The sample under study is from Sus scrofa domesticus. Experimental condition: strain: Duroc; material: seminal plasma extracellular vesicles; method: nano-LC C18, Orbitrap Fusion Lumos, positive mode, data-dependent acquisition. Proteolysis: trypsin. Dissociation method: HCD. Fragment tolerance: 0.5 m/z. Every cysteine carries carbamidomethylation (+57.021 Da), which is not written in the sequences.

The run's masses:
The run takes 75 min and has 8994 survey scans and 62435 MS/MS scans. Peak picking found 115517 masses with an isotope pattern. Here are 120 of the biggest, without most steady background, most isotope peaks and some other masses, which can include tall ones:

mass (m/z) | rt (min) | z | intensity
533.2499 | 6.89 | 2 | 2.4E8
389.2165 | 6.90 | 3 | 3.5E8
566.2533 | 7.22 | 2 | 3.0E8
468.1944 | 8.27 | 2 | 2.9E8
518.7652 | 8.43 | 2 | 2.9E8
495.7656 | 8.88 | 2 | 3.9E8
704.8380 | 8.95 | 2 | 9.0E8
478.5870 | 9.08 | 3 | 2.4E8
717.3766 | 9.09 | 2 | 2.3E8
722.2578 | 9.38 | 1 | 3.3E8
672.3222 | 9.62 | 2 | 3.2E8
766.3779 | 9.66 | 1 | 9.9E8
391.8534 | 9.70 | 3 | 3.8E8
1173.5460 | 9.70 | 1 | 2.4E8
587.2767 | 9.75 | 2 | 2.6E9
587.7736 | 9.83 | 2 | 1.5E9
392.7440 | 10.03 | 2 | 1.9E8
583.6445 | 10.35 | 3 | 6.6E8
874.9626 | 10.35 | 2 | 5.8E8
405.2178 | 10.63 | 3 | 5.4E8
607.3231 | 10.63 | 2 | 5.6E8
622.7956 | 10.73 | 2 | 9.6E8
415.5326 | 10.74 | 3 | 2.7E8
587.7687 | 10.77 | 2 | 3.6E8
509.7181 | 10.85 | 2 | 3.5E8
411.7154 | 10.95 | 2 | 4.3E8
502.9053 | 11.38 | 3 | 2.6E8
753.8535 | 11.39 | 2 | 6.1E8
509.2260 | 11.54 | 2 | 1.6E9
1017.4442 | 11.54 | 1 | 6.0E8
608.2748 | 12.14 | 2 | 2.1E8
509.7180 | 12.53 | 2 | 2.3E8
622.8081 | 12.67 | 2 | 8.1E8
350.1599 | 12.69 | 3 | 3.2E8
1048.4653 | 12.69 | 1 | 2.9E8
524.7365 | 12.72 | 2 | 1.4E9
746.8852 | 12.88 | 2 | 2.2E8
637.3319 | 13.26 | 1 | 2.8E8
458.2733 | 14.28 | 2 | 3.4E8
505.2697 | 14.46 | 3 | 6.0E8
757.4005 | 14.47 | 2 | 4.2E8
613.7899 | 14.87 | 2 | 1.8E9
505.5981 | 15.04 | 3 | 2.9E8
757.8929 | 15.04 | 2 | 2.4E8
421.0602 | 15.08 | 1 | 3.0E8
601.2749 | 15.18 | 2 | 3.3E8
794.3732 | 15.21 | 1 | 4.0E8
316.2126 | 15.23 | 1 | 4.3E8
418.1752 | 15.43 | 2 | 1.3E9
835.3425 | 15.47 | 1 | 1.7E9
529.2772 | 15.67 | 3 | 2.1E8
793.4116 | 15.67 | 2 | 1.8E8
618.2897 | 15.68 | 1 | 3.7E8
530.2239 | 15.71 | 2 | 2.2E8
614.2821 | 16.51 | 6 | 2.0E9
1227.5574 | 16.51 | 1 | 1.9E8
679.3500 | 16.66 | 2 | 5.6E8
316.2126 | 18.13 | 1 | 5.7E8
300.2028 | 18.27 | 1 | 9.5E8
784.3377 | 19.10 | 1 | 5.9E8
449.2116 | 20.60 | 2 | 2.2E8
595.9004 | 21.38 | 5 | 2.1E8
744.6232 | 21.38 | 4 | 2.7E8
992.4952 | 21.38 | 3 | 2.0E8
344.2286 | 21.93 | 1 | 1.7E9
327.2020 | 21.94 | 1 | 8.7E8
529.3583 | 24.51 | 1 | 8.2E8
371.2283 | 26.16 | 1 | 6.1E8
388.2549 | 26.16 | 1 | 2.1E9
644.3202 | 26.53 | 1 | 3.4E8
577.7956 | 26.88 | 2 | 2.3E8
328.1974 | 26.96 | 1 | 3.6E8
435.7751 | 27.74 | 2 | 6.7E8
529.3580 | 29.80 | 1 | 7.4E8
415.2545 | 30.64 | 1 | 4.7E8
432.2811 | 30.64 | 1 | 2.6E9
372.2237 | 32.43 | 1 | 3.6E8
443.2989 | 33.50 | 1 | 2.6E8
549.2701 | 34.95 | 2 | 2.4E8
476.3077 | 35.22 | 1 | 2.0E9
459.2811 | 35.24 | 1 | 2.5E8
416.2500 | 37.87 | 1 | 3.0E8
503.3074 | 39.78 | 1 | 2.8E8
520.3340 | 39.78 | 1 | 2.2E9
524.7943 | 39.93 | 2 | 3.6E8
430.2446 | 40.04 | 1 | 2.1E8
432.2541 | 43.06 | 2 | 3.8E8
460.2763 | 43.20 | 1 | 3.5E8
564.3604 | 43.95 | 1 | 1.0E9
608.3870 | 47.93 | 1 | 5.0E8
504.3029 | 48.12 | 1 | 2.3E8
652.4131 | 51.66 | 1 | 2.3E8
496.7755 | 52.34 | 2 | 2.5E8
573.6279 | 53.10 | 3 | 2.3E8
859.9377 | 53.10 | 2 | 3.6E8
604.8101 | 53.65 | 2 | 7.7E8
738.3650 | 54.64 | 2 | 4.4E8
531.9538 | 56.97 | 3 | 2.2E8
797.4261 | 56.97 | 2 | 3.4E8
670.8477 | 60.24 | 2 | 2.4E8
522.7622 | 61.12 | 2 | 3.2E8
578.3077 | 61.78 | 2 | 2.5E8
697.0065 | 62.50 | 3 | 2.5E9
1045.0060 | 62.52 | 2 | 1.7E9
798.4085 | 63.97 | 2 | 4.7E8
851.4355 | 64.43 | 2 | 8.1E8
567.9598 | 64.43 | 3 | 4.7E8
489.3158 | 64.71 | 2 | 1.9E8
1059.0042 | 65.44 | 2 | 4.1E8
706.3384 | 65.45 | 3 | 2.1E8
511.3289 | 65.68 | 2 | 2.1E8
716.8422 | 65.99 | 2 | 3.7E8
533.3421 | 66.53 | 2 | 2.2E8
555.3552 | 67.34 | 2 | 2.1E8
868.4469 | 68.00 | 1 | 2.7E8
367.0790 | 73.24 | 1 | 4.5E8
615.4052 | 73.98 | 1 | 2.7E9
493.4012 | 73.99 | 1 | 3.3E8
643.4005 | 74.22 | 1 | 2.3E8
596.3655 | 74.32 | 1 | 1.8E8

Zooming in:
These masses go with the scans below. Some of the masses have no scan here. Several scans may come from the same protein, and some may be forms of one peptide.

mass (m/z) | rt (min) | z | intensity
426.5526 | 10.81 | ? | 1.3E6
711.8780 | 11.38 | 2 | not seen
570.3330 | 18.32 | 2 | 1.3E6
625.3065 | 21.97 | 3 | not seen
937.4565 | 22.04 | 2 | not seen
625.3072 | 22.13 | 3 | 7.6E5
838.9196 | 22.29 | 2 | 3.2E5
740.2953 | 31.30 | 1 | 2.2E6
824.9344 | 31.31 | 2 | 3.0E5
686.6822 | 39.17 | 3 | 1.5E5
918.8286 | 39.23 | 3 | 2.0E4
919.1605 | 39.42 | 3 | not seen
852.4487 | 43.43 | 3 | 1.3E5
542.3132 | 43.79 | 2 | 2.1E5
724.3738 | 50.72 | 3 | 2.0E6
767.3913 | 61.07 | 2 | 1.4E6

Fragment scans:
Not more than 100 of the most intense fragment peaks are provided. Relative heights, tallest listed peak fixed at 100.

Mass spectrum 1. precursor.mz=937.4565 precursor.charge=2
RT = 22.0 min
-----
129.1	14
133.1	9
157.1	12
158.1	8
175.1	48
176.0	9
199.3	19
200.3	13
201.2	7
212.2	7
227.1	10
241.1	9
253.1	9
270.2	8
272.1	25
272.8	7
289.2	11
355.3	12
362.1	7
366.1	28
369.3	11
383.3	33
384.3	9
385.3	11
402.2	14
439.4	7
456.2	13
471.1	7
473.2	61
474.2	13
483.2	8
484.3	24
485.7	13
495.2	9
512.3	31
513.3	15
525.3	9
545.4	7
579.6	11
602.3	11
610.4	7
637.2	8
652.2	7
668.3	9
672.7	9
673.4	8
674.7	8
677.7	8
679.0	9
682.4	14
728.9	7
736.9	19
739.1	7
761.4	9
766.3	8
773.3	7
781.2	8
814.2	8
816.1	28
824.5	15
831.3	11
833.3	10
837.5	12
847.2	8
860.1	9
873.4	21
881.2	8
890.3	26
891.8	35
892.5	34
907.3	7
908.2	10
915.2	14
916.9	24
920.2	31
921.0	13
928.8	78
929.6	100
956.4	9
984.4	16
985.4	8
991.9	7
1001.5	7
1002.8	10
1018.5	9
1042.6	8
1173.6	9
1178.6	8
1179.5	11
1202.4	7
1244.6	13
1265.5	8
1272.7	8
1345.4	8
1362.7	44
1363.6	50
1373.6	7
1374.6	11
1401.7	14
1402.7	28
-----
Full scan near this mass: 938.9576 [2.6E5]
Peak annotations: y1 = 175.1 | y2 = 289.2 | y3 = 402.2 | y4 = 473.2 | y5 = 602.3 | y6 = 673.4 | y7 = 833.3 | y8 = 890.3 | y9 = 1018.5 | y10 = 1178.6 | y11 = 1265.5 | y12 = 1362.7 | y14 2+ = 824.5 | y15 2+ = 881.2 | b2 = 227.1 | b3 = 383.3 | b4 = 512.3 | b8 = 984.4 | b11 = 1272.7 | b12 = 1401.7 | y1-H2O = 157.1 | y2-NH3 = 272.1 | y3-NH3 = 385.3 | y4-NH3 = 456.2 | y8-NH3 = 873.4 | y9-NH3 = 1001.5 | y12-NH3 = 1345.4 | b3-NH3 = 366.1 | b4-NH3 = 495.2 | a2 = 199.3 | a3 = 355.3 | a4 = 484.3 | a6 = 668.3 | a12 = 1373.6 | prec-H2O 2+ = 928.8 | y4 13C = 474.2 | b8 13C = 985.4
Potential peptides:
1) LLREPSCQGCAEALNR (prob. 0.99)
Source protein: Prominin 2 (A0A8D1F4C8)

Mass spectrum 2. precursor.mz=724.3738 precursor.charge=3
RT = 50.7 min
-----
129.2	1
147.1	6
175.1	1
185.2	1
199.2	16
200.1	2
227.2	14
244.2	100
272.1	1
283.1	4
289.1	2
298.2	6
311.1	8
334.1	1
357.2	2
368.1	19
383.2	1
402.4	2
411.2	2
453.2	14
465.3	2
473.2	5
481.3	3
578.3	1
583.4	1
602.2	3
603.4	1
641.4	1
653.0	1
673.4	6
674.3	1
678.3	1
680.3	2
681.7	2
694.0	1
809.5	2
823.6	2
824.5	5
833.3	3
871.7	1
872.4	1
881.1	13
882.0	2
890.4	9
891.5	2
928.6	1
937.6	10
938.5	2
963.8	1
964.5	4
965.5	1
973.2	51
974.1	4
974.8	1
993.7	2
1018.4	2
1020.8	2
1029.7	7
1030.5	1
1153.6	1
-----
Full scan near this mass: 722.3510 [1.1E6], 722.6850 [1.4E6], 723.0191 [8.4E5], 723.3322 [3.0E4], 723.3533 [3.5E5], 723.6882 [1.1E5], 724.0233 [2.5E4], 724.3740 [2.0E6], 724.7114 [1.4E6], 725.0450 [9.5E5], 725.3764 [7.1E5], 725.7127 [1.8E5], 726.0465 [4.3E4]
Against scan 1, this peptide measures about 297.20 Da heavier. The peaks in common include scan 1's y4, y5, y6, y7, y8, y9, y14 2+ and y15 2+. Shifted by that mass: scan 1's b4 to 809.5 (b7 here).
Peak annotations: y4 = 473.2 | y5 = 602.2 | y6 = 673.4 | y7 = 833.3 | y8 = 890.4 | y9 = 1018.4 | y12 2+ = 681.7 | y14 2+ = 824.5 | y15 2+ = 881.1 | y16 2+ = 937.6 | y17 2+ = 973.2 | y18 2+ = 1029.7 | b2 = 227.2 | b3 = 298.2 | b7 = 809.5 | b9 = 993.7 | a2 = 199.2 | y5 13C = 603.4 | y6 13C = 674.3 | y8 13C = 891.5
Potential peptides:
1) LLALLREPSCQGCAEALNR (prob. 0.99)
Source protein: Prominin 2 (A0A8D1F4C8)

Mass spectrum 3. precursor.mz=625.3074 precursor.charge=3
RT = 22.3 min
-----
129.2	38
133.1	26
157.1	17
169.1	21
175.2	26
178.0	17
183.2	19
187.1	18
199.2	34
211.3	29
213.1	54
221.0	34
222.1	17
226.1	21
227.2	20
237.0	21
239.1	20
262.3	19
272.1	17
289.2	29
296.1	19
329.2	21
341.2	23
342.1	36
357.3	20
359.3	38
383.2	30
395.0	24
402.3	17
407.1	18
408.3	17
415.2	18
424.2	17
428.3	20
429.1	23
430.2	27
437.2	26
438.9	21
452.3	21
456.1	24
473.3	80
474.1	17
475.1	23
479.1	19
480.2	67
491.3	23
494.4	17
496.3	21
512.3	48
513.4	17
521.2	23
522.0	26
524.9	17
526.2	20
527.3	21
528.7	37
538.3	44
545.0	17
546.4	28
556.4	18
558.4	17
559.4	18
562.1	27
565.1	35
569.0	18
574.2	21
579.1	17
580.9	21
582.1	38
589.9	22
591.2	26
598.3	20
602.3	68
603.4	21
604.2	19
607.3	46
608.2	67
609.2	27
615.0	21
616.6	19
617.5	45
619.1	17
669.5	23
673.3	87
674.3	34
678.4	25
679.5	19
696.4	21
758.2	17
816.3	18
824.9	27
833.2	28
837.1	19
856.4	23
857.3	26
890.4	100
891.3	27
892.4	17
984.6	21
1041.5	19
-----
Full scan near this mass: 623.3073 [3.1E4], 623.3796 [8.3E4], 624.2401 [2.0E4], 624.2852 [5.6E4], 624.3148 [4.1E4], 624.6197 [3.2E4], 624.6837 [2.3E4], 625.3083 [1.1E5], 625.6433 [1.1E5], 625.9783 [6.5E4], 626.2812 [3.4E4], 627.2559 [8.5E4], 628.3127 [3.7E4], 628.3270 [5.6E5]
The same neutral mass as scan 1, at another charge and at about the same time. Recurring here: scan 1's b8, y1, y2, y3, y4, y5, y6 and y8.
Peak annotations: y1 = 175.2 | y2 = 289.2 | y3 = 402.3 | y4 = 473.3 | y5 = 602.3 | y6 = 673.3 | y8 = 890.4 | y10 2+ = 589.9 | b3 = 383.2 | b4 = 512.3 | b6 = 696.4 | b7 = 856.4 | b8 = 984.6 | b9 = 1041.5 | b9 2+ = 521.2 | y1-H2O = 157.1 | y2-NH3 = 272.1 | y7-NH3 = 816.3 | a2 = 199.2 | y4 13C = 474.1 | b4 13C = 513.4 | y5 13C = 603.4 | y6 13C = 674.3 | y8 13C = 891.3
Potential peptides:
1) LLREPSCQGCAEALNR (prob. 0.99)
Source protein: Prominin 2 (A0A8D1F4C8)

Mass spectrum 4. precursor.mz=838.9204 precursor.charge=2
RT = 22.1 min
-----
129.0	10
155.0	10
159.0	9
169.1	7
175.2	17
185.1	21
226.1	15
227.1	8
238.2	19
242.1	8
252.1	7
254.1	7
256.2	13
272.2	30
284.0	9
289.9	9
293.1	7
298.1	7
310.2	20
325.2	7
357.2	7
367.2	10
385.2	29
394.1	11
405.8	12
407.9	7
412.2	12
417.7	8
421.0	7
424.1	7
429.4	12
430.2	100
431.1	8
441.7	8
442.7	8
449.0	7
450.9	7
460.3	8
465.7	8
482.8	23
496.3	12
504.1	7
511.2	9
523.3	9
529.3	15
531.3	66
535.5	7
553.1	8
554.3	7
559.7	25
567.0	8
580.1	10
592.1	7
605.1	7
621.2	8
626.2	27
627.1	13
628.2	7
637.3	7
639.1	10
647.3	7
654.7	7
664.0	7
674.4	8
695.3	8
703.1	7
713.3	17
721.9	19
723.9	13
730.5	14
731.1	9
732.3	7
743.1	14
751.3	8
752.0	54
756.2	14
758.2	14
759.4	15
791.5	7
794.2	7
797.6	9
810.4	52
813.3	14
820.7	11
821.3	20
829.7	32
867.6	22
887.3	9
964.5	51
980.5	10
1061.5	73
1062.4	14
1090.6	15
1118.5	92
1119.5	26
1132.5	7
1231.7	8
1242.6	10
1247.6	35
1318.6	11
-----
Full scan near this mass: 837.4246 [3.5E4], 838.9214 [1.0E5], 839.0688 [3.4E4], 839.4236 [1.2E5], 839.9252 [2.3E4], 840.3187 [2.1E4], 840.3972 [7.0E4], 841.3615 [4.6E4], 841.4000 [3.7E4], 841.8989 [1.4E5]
Peak annotations: y5 = 529.3 | y9 = 867.6 | y10 = 964.5 | y10 2+ = 482.8 | y12 = 1118.5 | y13 = 1247.6 | y14 = 1318.6 | y16 2+ = 752.0 | b5 = 430.2 | b5-H2O = 412.2 | b8-H2O = 695.3 | y1 or b2 = 175.2 | y2 or b3 = 272.2 | y11 2+ or a6 = 531.3 | b8 or y7 = 713.3 | y8 or b9 = 810.4 | y11 or b12 = 1061.5 | prec-H2O 2+ = 829.7 | b5 13C = 431.1 | y12 13C = 1119.5
Potential peptides:
1) SSPSAEGPPGPPSGTVPR (prob. 0.99)
Source protein: Target of myb1 membrane trafficking protein (A0A4X1TBM6)

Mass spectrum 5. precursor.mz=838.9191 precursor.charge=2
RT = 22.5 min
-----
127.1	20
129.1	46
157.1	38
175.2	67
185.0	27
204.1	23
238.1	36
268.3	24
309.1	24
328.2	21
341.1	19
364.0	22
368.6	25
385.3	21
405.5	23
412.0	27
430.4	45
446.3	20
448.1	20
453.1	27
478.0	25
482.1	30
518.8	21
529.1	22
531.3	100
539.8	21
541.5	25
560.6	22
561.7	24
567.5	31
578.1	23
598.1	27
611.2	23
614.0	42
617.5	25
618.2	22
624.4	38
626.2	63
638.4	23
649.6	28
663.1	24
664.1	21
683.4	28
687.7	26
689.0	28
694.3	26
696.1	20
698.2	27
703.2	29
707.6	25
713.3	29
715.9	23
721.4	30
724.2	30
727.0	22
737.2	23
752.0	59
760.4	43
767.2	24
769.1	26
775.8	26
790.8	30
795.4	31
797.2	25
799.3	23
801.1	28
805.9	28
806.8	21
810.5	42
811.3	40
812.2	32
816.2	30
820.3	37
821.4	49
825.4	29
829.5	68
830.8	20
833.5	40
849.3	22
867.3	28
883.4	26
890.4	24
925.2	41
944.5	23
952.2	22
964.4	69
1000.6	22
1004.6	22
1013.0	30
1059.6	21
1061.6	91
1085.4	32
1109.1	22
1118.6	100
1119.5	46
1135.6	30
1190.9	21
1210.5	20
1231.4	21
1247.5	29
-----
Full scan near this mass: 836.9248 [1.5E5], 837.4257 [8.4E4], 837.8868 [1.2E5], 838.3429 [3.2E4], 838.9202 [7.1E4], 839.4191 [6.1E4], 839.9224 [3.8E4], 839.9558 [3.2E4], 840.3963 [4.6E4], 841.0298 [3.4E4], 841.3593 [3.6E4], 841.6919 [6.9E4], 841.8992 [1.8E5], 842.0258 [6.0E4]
The same precursor as scan 4 and at about the same time. Recurring here: scan 4's b5, y12 and y16 2+.
Peak annotations: y1 = 175.2 | y8 = 810.5 | y11 = 1061.6 | y11 2+ = 531.3 | y12 = 1118.6 | y13 2+ = 624.4 | y16 2+ = 752.0 | y17 2+ = 795.4 | b5 = 430.4 | b10 = 867.3 | b10-H2O = 849.3 | b2-H2O or y1-H2O = 157.1 | b8 or y7 = 713.3 | b11 or y10 = 964.4 | y12 13C = 1119.5
Potential peptides:
1) SSPSAEGPPGPPSGTVPR (prob. 0.99)
Source protein: Target of myb1 membrane trafficking protein (A0A4X1TBM6)

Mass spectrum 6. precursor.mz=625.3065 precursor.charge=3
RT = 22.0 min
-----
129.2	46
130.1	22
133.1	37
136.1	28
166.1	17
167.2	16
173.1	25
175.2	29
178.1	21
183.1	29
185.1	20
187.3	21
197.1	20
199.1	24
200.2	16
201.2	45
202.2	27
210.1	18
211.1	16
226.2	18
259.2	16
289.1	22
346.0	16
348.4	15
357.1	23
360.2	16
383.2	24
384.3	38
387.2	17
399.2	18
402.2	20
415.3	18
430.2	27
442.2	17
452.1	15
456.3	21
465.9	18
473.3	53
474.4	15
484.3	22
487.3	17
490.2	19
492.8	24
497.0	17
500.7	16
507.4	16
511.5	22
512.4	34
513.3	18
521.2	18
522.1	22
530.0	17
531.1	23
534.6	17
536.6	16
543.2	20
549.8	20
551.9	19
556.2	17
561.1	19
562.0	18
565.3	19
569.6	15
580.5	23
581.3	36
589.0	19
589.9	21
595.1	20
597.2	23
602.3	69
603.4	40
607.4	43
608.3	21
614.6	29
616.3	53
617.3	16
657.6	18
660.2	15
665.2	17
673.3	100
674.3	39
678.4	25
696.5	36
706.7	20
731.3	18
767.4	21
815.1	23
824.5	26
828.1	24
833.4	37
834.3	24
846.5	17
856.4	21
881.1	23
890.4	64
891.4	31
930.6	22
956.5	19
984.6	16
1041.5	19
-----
Same neutral mass as scan 1, at another charge and at about the same time. Shared peaks include scan 1's y3, y4, y5, y6, y7, y8, y14 2+ and y15 2+.
Peak annotations: y1 = 175.2 | y2 = 289.1 | y3 = 402.2 | y4 = 473.3 | y5 = 602.3 | y6 = 673.3 | y7 = 833.4 | y8 = 890.4 | y10 2+ = 589.9 | y14 2+ = 824.5 | y15 2+ = 881.1 | b4 = 512.4 | b6 = 696.5 | b8 = 984.6 | b8 2+ = 492.8 | b9 = 1041.5 | b9 2+ = 521.2 | y3-H2O = 384.3 | y4-NH3 = 456.3 | y4 13C = 474.4 | y6 13C = 674.3 | y7 13C = 834.3 | y8 13C = 891.4
Potential peptides:
1) LLREPSCQGCAEALNR (prob. 0.99)
Source protein: Prominin 2 (A0A8D1F4C8)

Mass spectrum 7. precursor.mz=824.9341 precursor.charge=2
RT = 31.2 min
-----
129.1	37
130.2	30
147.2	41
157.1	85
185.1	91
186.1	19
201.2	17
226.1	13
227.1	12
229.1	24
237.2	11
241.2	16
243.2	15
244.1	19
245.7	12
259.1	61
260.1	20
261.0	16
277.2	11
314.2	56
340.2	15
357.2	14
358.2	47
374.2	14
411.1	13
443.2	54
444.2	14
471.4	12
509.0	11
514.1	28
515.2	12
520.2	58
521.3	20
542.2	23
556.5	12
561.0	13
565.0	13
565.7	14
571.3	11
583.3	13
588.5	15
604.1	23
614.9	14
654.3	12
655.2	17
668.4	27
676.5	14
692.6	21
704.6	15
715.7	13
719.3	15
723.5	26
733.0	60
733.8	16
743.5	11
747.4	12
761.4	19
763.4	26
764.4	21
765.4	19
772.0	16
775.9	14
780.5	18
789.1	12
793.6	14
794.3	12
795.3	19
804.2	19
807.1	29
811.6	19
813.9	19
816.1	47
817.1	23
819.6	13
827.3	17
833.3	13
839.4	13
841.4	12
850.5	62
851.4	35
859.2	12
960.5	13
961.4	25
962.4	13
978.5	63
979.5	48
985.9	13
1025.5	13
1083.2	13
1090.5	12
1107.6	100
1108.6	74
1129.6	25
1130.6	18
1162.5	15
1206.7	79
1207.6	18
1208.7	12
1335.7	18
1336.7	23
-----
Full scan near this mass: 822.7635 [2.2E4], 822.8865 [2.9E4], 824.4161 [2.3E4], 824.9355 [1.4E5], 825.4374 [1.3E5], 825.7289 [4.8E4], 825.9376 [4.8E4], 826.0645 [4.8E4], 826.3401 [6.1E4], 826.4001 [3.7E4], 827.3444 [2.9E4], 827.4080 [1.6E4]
Peak annotations: y1 = 147.2 | y4 = 520.2 | y5 = 676.5 | y6 = 763.4 | y7 = 850.5 | y8 = 978.5 | y9 = 1107.6 | y10 = 1206.7 | y11 = 1335.7 | y11 2+ = 668.4 | y12 2+ = 733.0 | b2 = 185.1 | b3 = 314.2 | b4 = 443.2 | b5 = 542.2 | b10 = 1129.6 | y1-H2O = 129.1 | y2-NH3 = 243.2 | a2 = 157.1 | prec-H2O 2+ = 816.1 | b4 13C = 444.2 | y4 13C = 521.3 | y7 13C = 851.4 | y8 13C = 979.5 | y9 13C = 1108.6 | b10 13C = 1130.6 | y10 13C = 1207.6
Potential peptides:
1) ALEEVEQSSRPYLK (prob. 0.99)
Source protein: Prominin 2 (A0A8D1F4C8)

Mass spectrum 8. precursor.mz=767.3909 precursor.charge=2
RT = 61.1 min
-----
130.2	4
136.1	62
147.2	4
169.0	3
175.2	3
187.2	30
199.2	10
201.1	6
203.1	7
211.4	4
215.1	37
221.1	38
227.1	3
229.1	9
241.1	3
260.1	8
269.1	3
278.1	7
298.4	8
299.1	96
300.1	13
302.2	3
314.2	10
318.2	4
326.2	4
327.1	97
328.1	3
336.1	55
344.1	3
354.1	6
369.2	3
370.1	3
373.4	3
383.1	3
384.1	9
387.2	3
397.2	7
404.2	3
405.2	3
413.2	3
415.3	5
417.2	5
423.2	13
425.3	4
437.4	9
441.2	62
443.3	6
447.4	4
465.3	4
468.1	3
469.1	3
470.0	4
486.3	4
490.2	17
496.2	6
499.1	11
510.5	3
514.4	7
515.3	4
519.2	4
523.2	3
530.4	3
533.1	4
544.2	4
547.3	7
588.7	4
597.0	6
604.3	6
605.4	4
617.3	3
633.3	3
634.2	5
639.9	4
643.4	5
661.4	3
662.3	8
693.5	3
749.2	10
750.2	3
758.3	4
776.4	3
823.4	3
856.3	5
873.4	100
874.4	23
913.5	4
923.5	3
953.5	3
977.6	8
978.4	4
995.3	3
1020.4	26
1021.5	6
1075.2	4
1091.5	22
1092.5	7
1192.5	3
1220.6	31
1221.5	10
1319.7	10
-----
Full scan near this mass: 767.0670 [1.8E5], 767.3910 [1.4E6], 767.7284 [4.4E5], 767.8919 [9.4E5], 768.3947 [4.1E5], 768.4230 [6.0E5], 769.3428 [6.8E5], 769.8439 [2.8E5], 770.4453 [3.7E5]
Peak annotations: y1 = 175.2 | y4 = 404.2 | y7 = 776.4 | y8 = 873.4 | y8 2+ = 437.4 | y9 = 1020.4 | y10 = 1091.5 | y11 = 1220.6 | y12 = 1319.7 | b2 = 215.1 | b3 = 314.2 | b4 = 443.3 | b5 = 514.4 | b6 = 661.4 | y4-NH3 = 387.2 | b4-H2O = 425.3 | b6-H2O = 643.4 | a2 = 187.2 | a4 = 415.3 | a5 = 486.3 | a6 = 633.3 | y8 13C = 874.4 | y9 13C = 1021.5 | y10 13C = 1092.5 | y11 13C = 1221.5
Potential peptides:
1) TLVEAFPGWEAASR (prob. 0.99)
Source protein: Prominin 2 (A0A8D1F4C8)

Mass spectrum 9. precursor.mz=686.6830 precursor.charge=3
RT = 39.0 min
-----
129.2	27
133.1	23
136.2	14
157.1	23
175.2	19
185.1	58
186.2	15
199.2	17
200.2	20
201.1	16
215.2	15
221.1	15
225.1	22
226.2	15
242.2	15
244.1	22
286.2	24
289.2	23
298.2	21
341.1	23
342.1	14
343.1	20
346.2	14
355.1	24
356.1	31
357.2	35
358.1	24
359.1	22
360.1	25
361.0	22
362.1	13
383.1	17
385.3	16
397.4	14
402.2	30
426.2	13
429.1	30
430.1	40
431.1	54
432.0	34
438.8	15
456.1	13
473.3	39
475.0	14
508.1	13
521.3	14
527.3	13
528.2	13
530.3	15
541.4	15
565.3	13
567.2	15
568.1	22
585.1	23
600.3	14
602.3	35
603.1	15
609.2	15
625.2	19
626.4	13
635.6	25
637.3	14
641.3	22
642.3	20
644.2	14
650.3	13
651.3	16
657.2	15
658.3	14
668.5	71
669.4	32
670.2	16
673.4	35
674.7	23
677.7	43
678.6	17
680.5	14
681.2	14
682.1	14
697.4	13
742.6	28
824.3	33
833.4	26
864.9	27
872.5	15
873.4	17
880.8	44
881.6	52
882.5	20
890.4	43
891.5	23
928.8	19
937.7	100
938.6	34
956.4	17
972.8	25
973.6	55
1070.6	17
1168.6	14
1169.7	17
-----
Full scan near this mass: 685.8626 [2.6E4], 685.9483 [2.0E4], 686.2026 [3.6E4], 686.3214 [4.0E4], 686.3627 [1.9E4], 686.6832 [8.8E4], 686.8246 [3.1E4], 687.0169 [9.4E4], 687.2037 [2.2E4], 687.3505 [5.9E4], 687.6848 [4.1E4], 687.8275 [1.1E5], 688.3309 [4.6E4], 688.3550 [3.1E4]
Against scan 2, the neutral mass is about 113.07 Da lighter. The peaks in common include that scan's y4, y5, y6, y7, y8, y14 2+, y15 2+ and y16 2+. Shifted by that mass: that scan's b3 to 185.1 (b2 here).
Peak annotations: y1 = 175.2 | y2 = 289.2 | y3 = 402.2 | y4 = 473.3 | y5 = 602.3 | y6 = 673.4 | y7 = 833.4 | y8 = 890.4 | y14 2+ = 824.3 | y15 2+ = 880.8 | y16 2+ = 937.7 | b2 = 185.1 | b3 = 298.2 | b7 2+ = 397.4 | b10 = 1168.6 | b10 2+ = 585.1 | y3-NH3 = 385.3 | y8-NH3 = 873.4 | a6 = 668.5 | a2 or y1-H2O = 157.1 | y5 13C = 603.1 | y8 13C = 891.5
Potential peptides:
1) LALLREPSCQGCAEALNR (prob. 0.99)
Source protein: Prominin 2 (A0A8D1F4C8)

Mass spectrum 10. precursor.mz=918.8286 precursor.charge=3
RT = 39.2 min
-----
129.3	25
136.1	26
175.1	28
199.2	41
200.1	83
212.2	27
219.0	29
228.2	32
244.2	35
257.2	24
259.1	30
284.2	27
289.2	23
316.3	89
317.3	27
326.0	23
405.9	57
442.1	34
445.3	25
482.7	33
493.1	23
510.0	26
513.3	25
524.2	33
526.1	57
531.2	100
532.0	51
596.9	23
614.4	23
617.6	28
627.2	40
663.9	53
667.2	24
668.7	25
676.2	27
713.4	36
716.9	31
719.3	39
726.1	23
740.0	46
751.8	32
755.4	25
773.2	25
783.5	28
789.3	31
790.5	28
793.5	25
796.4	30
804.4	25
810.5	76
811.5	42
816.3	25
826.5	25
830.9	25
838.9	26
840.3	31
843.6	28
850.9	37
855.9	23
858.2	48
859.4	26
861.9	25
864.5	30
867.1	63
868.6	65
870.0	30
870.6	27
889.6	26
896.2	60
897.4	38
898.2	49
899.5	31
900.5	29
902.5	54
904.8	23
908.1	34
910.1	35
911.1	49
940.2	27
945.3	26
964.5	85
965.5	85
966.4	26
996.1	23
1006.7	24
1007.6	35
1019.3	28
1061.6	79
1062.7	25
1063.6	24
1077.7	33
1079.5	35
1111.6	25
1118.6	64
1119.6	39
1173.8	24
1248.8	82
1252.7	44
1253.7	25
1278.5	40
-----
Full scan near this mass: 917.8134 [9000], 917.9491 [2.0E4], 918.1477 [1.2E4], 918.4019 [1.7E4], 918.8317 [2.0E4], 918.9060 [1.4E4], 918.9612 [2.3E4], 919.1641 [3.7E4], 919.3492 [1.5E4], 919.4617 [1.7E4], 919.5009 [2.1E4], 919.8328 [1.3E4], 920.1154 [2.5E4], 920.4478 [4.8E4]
Against scan 4, this peptide measures about 1077.64 Da heavier. Shared peaks include that scan's y10, y12 and y16 2+.
Peak annotations: y1 = 175.1 | y7 = 713.4 | y8 = 810.5 | y10 = 964.5 | y11 = 1061.6 | y12 = 1118.6 | y16 2+ = 751.8 | y26 2+ = 1278.5 | b2 = 200.1 | b9 = 965.5 | b12 = 1252.7 | b14 2+ = 719.3 | b18 2+ = 896.2 | y8-NH3 = 793.5 | y8 13C = 811.5 | b9 13C = 966.4 | y11 13C = 1062.7 | y12 13C = 1119.6 | b12 13C = 1253.7
Potential peptides:
1) AKVADRLPNLSSPSAEGPPGPPSGTVPR (prob. 0.90)
Source protein: Target of myb1 membrane trafficking protein (A0A4X1TBM6)

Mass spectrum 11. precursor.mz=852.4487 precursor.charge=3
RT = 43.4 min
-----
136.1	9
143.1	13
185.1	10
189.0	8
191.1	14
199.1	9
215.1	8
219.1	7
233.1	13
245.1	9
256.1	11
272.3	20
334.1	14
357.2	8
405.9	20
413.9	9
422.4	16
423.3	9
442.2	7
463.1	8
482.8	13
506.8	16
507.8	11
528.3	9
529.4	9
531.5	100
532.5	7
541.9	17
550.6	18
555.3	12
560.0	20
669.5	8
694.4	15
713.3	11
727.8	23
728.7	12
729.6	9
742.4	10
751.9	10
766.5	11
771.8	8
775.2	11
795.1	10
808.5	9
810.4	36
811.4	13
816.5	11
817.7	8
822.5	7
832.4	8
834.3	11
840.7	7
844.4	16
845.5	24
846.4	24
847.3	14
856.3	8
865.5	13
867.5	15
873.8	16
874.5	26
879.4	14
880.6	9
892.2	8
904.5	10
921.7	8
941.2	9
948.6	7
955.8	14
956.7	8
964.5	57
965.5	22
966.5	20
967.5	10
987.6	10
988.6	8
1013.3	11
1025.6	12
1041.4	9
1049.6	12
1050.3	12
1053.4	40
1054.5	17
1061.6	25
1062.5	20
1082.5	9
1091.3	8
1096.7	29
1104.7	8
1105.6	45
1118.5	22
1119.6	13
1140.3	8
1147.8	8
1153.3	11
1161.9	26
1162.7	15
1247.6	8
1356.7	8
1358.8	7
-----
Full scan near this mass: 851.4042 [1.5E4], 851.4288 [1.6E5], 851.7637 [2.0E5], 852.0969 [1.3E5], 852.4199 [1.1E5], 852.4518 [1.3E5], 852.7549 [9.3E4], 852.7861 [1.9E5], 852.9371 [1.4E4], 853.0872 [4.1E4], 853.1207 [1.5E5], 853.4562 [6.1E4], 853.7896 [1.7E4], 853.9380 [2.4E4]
Relative to scan 10, the neutral mass is about 199.14 Da lighter. Shared peaks include scan 10's y7, y8, y10, y11, y12 and y16 2+. Moved by the same mass: that scan's b12 to 1053.4 (b10 here).
Peak annotations: y2 = 272.3 | y7 = 713.3 | y7 2+ = 357.2 | y8 = 810.4 | y8 2+ = 405.9 | y9 = 867.5 | y10 = 964.5 | y10 2+ = 482.8 | y11 = 1061.6 | y11 2+ = 531.5 | y12 = 1118.5 | y13 = 1247.6 | y16 2+ = 751.9 | b4 = 442.2 | b5 = 555.3 | b8 = 879.4 | b10 = 1053.4 | b9-H2O = 948.6 | a2 = 143.1 | y8 13C = 811.4 | b8 13C = 880.6 | y10 13C = 965.5 | b10 13C = 1054.5 | y11 13C = 1062.5 | y12 13C = 1119.6
Potential peptides:
1) VADRLPNLSSPSAEGPPGPPSGTVPR (prob. 0.99)
Source protein: Target of myb1 membrane trafficking protein (A0A4X1TBM6)

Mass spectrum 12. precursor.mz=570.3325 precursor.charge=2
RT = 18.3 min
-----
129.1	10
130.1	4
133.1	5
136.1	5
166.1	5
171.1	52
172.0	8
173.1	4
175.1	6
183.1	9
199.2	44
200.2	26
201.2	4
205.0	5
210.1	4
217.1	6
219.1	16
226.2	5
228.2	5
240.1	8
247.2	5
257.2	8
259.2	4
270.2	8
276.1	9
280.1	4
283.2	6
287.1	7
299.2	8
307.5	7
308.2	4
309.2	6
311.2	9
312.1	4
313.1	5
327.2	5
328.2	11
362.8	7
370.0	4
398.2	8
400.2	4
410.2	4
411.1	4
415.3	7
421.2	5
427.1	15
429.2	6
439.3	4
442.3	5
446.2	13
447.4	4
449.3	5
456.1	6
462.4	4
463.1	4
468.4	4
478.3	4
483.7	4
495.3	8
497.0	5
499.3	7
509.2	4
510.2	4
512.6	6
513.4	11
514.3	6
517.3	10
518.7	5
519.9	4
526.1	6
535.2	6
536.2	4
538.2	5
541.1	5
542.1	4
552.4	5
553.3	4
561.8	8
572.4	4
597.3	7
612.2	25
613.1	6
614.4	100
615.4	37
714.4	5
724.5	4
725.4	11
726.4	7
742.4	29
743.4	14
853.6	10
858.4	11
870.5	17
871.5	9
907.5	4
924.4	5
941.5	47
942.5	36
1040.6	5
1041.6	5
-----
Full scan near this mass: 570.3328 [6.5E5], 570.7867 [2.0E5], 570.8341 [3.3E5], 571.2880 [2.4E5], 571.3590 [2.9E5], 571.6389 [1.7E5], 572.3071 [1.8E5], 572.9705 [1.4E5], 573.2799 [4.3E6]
Peak annotations: y2 = 276.1 | y4 = 446.2 | y5 = 517.3 | y6 = 614.4 | y7 = 742.4 | y8 = 870.5 | y9 = 941.5 | y10 = 1040.6 | b2 = 199.2 | b3 = 270.2 | b4 = 398.2 | y4-NH3 = 429.2 | y5-H2O = 499.3 | y7-H2O = 724.5 | y7-NH3 = 725.4 | y8-NH3 = 853.6 | b5-NH3 = 509.2 | a2 = 171.1 | y6 13C = 615.4 | y7 13C = 743.4 | y8 13C = 871.5 | y9 13C = 942.5
Potential peptides:
1) VVAQQPAGLRT (prob. 0.99)
Source protein: Prominin 2 (A0A8D1F4C8)

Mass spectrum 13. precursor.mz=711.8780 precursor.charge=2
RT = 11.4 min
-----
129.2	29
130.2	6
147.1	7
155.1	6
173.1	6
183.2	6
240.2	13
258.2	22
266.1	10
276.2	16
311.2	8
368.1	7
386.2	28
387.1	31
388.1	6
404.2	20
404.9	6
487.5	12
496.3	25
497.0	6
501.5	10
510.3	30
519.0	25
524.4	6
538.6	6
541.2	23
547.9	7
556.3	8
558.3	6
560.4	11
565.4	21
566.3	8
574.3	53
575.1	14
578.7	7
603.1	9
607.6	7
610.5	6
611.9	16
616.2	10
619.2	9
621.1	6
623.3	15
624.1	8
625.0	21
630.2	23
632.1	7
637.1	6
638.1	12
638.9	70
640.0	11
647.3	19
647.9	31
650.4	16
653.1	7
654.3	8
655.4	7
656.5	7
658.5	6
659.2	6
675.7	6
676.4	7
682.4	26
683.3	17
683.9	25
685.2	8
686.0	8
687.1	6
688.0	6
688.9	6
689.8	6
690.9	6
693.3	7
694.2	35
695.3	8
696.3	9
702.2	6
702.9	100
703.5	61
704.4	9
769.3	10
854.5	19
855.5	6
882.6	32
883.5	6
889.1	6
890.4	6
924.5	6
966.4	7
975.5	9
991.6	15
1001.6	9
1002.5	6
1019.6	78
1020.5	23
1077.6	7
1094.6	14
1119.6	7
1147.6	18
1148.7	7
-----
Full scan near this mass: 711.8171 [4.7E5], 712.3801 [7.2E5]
Peak annotations: y1 = 147.1 | y2 = 276.2 | y3 = 404.2 | y4 = 541.2 | y5 = 654.3 | y7 = 924.5 | y9 = 1094.6 | y9 2+ = 547.9 | y10 2+ = 611.9 | b4 = 386.2 | b6 = 655.4 | b7 = 769.3 | b8 = 882.6 | b9 = 1019.6 | b10 = 1147.6 | b10 2+ = 574.3 | b11 2+ = 638.9 | y1-H2O = 129.2 | y2-H2O = 258.2 | y4-NH3 = 524.4 | y9-NH3 = 1077.6 | b2-H2O = 183.2 | b3-H2O = 311.2 | b4-H2O = 368.1 | b9-H2O = 1001.6 | a2 = 173.1 | a8 = 854.5 | a9 = 991.6 | a10 = 1119.6 | b9 2+ or y8-H2O 2+ = 510.3 | prec-H2O 2+ = 702.9 | b8 13C = 883.5 | b9 13C = 1020.5 | b10 13C = 1148.7
Potential peptides:
1) EAQGLRNLHQEK (prob. 0.99)
Source protein: Prominin 2 (A0A8D1F4C8)

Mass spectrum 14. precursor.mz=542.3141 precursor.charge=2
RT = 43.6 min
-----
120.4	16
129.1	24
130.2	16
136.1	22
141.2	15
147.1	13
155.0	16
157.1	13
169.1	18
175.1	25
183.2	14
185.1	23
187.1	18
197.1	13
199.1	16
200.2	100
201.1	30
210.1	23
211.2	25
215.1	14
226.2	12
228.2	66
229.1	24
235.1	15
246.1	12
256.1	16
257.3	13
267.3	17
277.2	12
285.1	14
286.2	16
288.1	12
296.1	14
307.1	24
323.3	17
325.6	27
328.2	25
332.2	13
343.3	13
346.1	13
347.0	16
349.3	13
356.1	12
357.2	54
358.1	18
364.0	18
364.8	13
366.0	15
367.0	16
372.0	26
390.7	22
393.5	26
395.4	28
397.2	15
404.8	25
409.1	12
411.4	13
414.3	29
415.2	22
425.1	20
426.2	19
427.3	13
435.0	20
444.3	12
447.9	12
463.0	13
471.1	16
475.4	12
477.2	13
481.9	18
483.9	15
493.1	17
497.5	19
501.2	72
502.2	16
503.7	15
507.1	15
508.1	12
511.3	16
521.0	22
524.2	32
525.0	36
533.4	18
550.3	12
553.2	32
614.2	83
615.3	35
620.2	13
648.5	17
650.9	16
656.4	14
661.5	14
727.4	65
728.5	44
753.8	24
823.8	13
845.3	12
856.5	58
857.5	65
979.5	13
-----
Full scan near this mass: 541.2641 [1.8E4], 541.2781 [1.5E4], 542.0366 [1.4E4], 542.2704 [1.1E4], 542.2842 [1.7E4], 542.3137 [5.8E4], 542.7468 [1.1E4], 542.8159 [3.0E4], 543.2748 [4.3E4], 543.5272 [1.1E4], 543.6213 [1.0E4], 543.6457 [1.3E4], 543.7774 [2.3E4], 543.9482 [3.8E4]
Peak annotations: y1 = 175.1 | y2 = 246.1 | y4 = 414.3 | y5 = 501.2 | y6 = 614.2 | y7 = 727.4 | y8 = 856.5 | b2 = 228.2 | b3 = 357.2 | y1-H2O = 157.1 | y4-NH3 = 397.2 | b2-H2O = 210.1 | b2-NH3 = 211.2 | a2 = 200.2 | prec-H2O 2+ = 533.4 | b3 13C = 358.1 | y5 13C = 502.2 | y6 13C = 615.3
Potential peptides:
1) NLELLSPAAR (prob. 0.99)
Source protein: Prominin 2 (A0A8D1F4C8)

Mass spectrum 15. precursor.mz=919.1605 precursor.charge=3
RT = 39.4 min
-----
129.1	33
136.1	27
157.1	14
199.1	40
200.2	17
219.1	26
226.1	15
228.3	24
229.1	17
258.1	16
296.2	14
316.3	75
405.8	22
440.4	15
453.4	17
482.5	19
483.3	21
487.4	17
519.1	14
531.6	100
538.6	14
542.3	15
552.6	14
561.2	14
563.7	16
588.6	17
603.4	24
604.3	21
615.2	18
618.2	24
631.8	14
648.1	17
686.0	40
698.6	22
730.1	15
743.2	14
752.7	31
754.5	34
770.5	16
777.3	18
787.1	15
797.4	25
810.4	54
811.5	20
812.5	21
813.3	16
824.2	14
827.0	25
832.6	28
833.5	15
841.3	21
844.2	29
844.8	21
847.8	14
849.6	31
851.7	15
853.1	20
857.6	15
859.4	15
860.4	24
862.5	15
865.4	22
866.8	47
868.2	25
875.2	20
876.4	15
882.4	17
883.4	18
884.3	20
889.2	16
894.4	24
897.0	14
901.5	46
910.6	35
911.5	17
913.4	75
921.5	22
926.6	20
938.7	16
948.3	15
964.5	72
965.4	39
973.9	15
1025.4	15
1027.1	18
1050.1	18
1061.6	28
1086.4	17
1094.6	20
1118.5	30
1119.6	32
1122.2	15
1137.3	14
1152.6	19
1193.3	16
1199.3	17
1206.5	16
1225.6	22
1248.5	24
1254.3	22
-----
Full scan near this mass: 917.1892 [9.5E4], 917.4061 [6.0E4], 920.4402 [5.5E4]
Peak annotations: y8 = 810.4 | y10 = 964.5 | y11 = 1061.6 | y11 2+ = 531.6 | y12 = 1118.5 | y24 2+ = 1193.3 | y1-H2O = 157.1 | b9 2+ or y10 2+ = 483.3 | b7 or b15 2+ = 754.5 | y8 13C = 811.5 | y10 13C = 965.4
Potential peptides:
1) AKVADRLPNLSSPSAEGPPGPPSGTVPR at M+1 (prob. 0.30)
Source protein: Target of myb1 membrane trafficking protein (A0A4X1TBM6), if the peptide is right

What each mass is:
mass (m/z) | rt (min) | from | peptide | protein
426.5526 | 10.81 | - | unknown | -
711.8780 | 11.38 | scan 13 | EAQGLRNLHQEK | Prominin 2 (A0A8D1F4C8)
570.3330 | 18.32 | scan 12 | VVAQQPAGLRT | Prominin 2 (A0A8D1F4C8)
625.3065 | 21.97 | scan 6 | LLREPSCQGCAEALNR | Prominin 2 (A0A8D1F4C8)
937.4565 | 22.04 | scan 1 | LLREPSCQGCAEALNR | Prominin 2 (A0A8D1F4C8)
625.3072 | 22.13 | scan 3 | LLREPSCQGCAEALNR | Prominin 2 (A0A8D1F4C8)
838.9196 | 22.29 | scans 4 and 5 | SSPSAEGPPGPPSGTVPR | Target of myb1 membrane trafficking protein (A0A4X1TBM6)
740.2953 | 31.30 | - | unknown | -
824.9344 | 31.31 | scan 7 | ALEEVEQSSRPYLK | Prominin 2 (A0A8D1F4C8)
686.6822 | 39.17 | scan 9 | LALLREPSCQGCAEALNR | Prominin 2 (A0A8D1F4C8)
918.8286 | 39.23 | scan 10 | AKVADRLPNLSSPSAEGPPGPPSGTVPR | Target of myb1 membrane trafficking protein (A0A4X1TBM6)
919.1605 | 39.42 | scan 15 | AKVADRLPNLSSPSAEGPPGPPSGTVPR at M+1 (only a guess) | Target of myb1 membrane trafficking protein (A0A4X1TBM6), if the peptide is right
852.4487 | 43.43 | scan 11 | VADRLPNLSSPSAEGPPGPPSGTVPR | Target of myb1 membrane trafficking protein (A0A4X1TBM6)
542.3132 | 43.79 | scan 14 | NLELLSPAAR | Prominin 2 (A0A8D1F4C8)
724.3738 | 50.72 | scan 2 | LLALLREPSCQGCAEALNR | Prominin 2 (A0A8D1F4C8)
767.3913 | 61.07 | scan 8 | TLVEAFPGWEAASR | Prominin 2 (A0A8D1F4C8)

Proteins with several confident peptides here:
- Scans 1, 2, 3, 6, 7, 8, 9, 12, 13 and 14: 8 peptides of Prominin 2 (A0A8D1F4C8). These scans cover residues 296-314, 377-400, 404-417, 595-604 and 662-673 of its 835 residues.
- Scans 4, 5, 10 and 11: 3 peptides of Target of myb1 membrane trafficking protein (A0A4X1TBM6). These scans cover residues 470-497 of its 511 residues. Scan 15 may belong here too.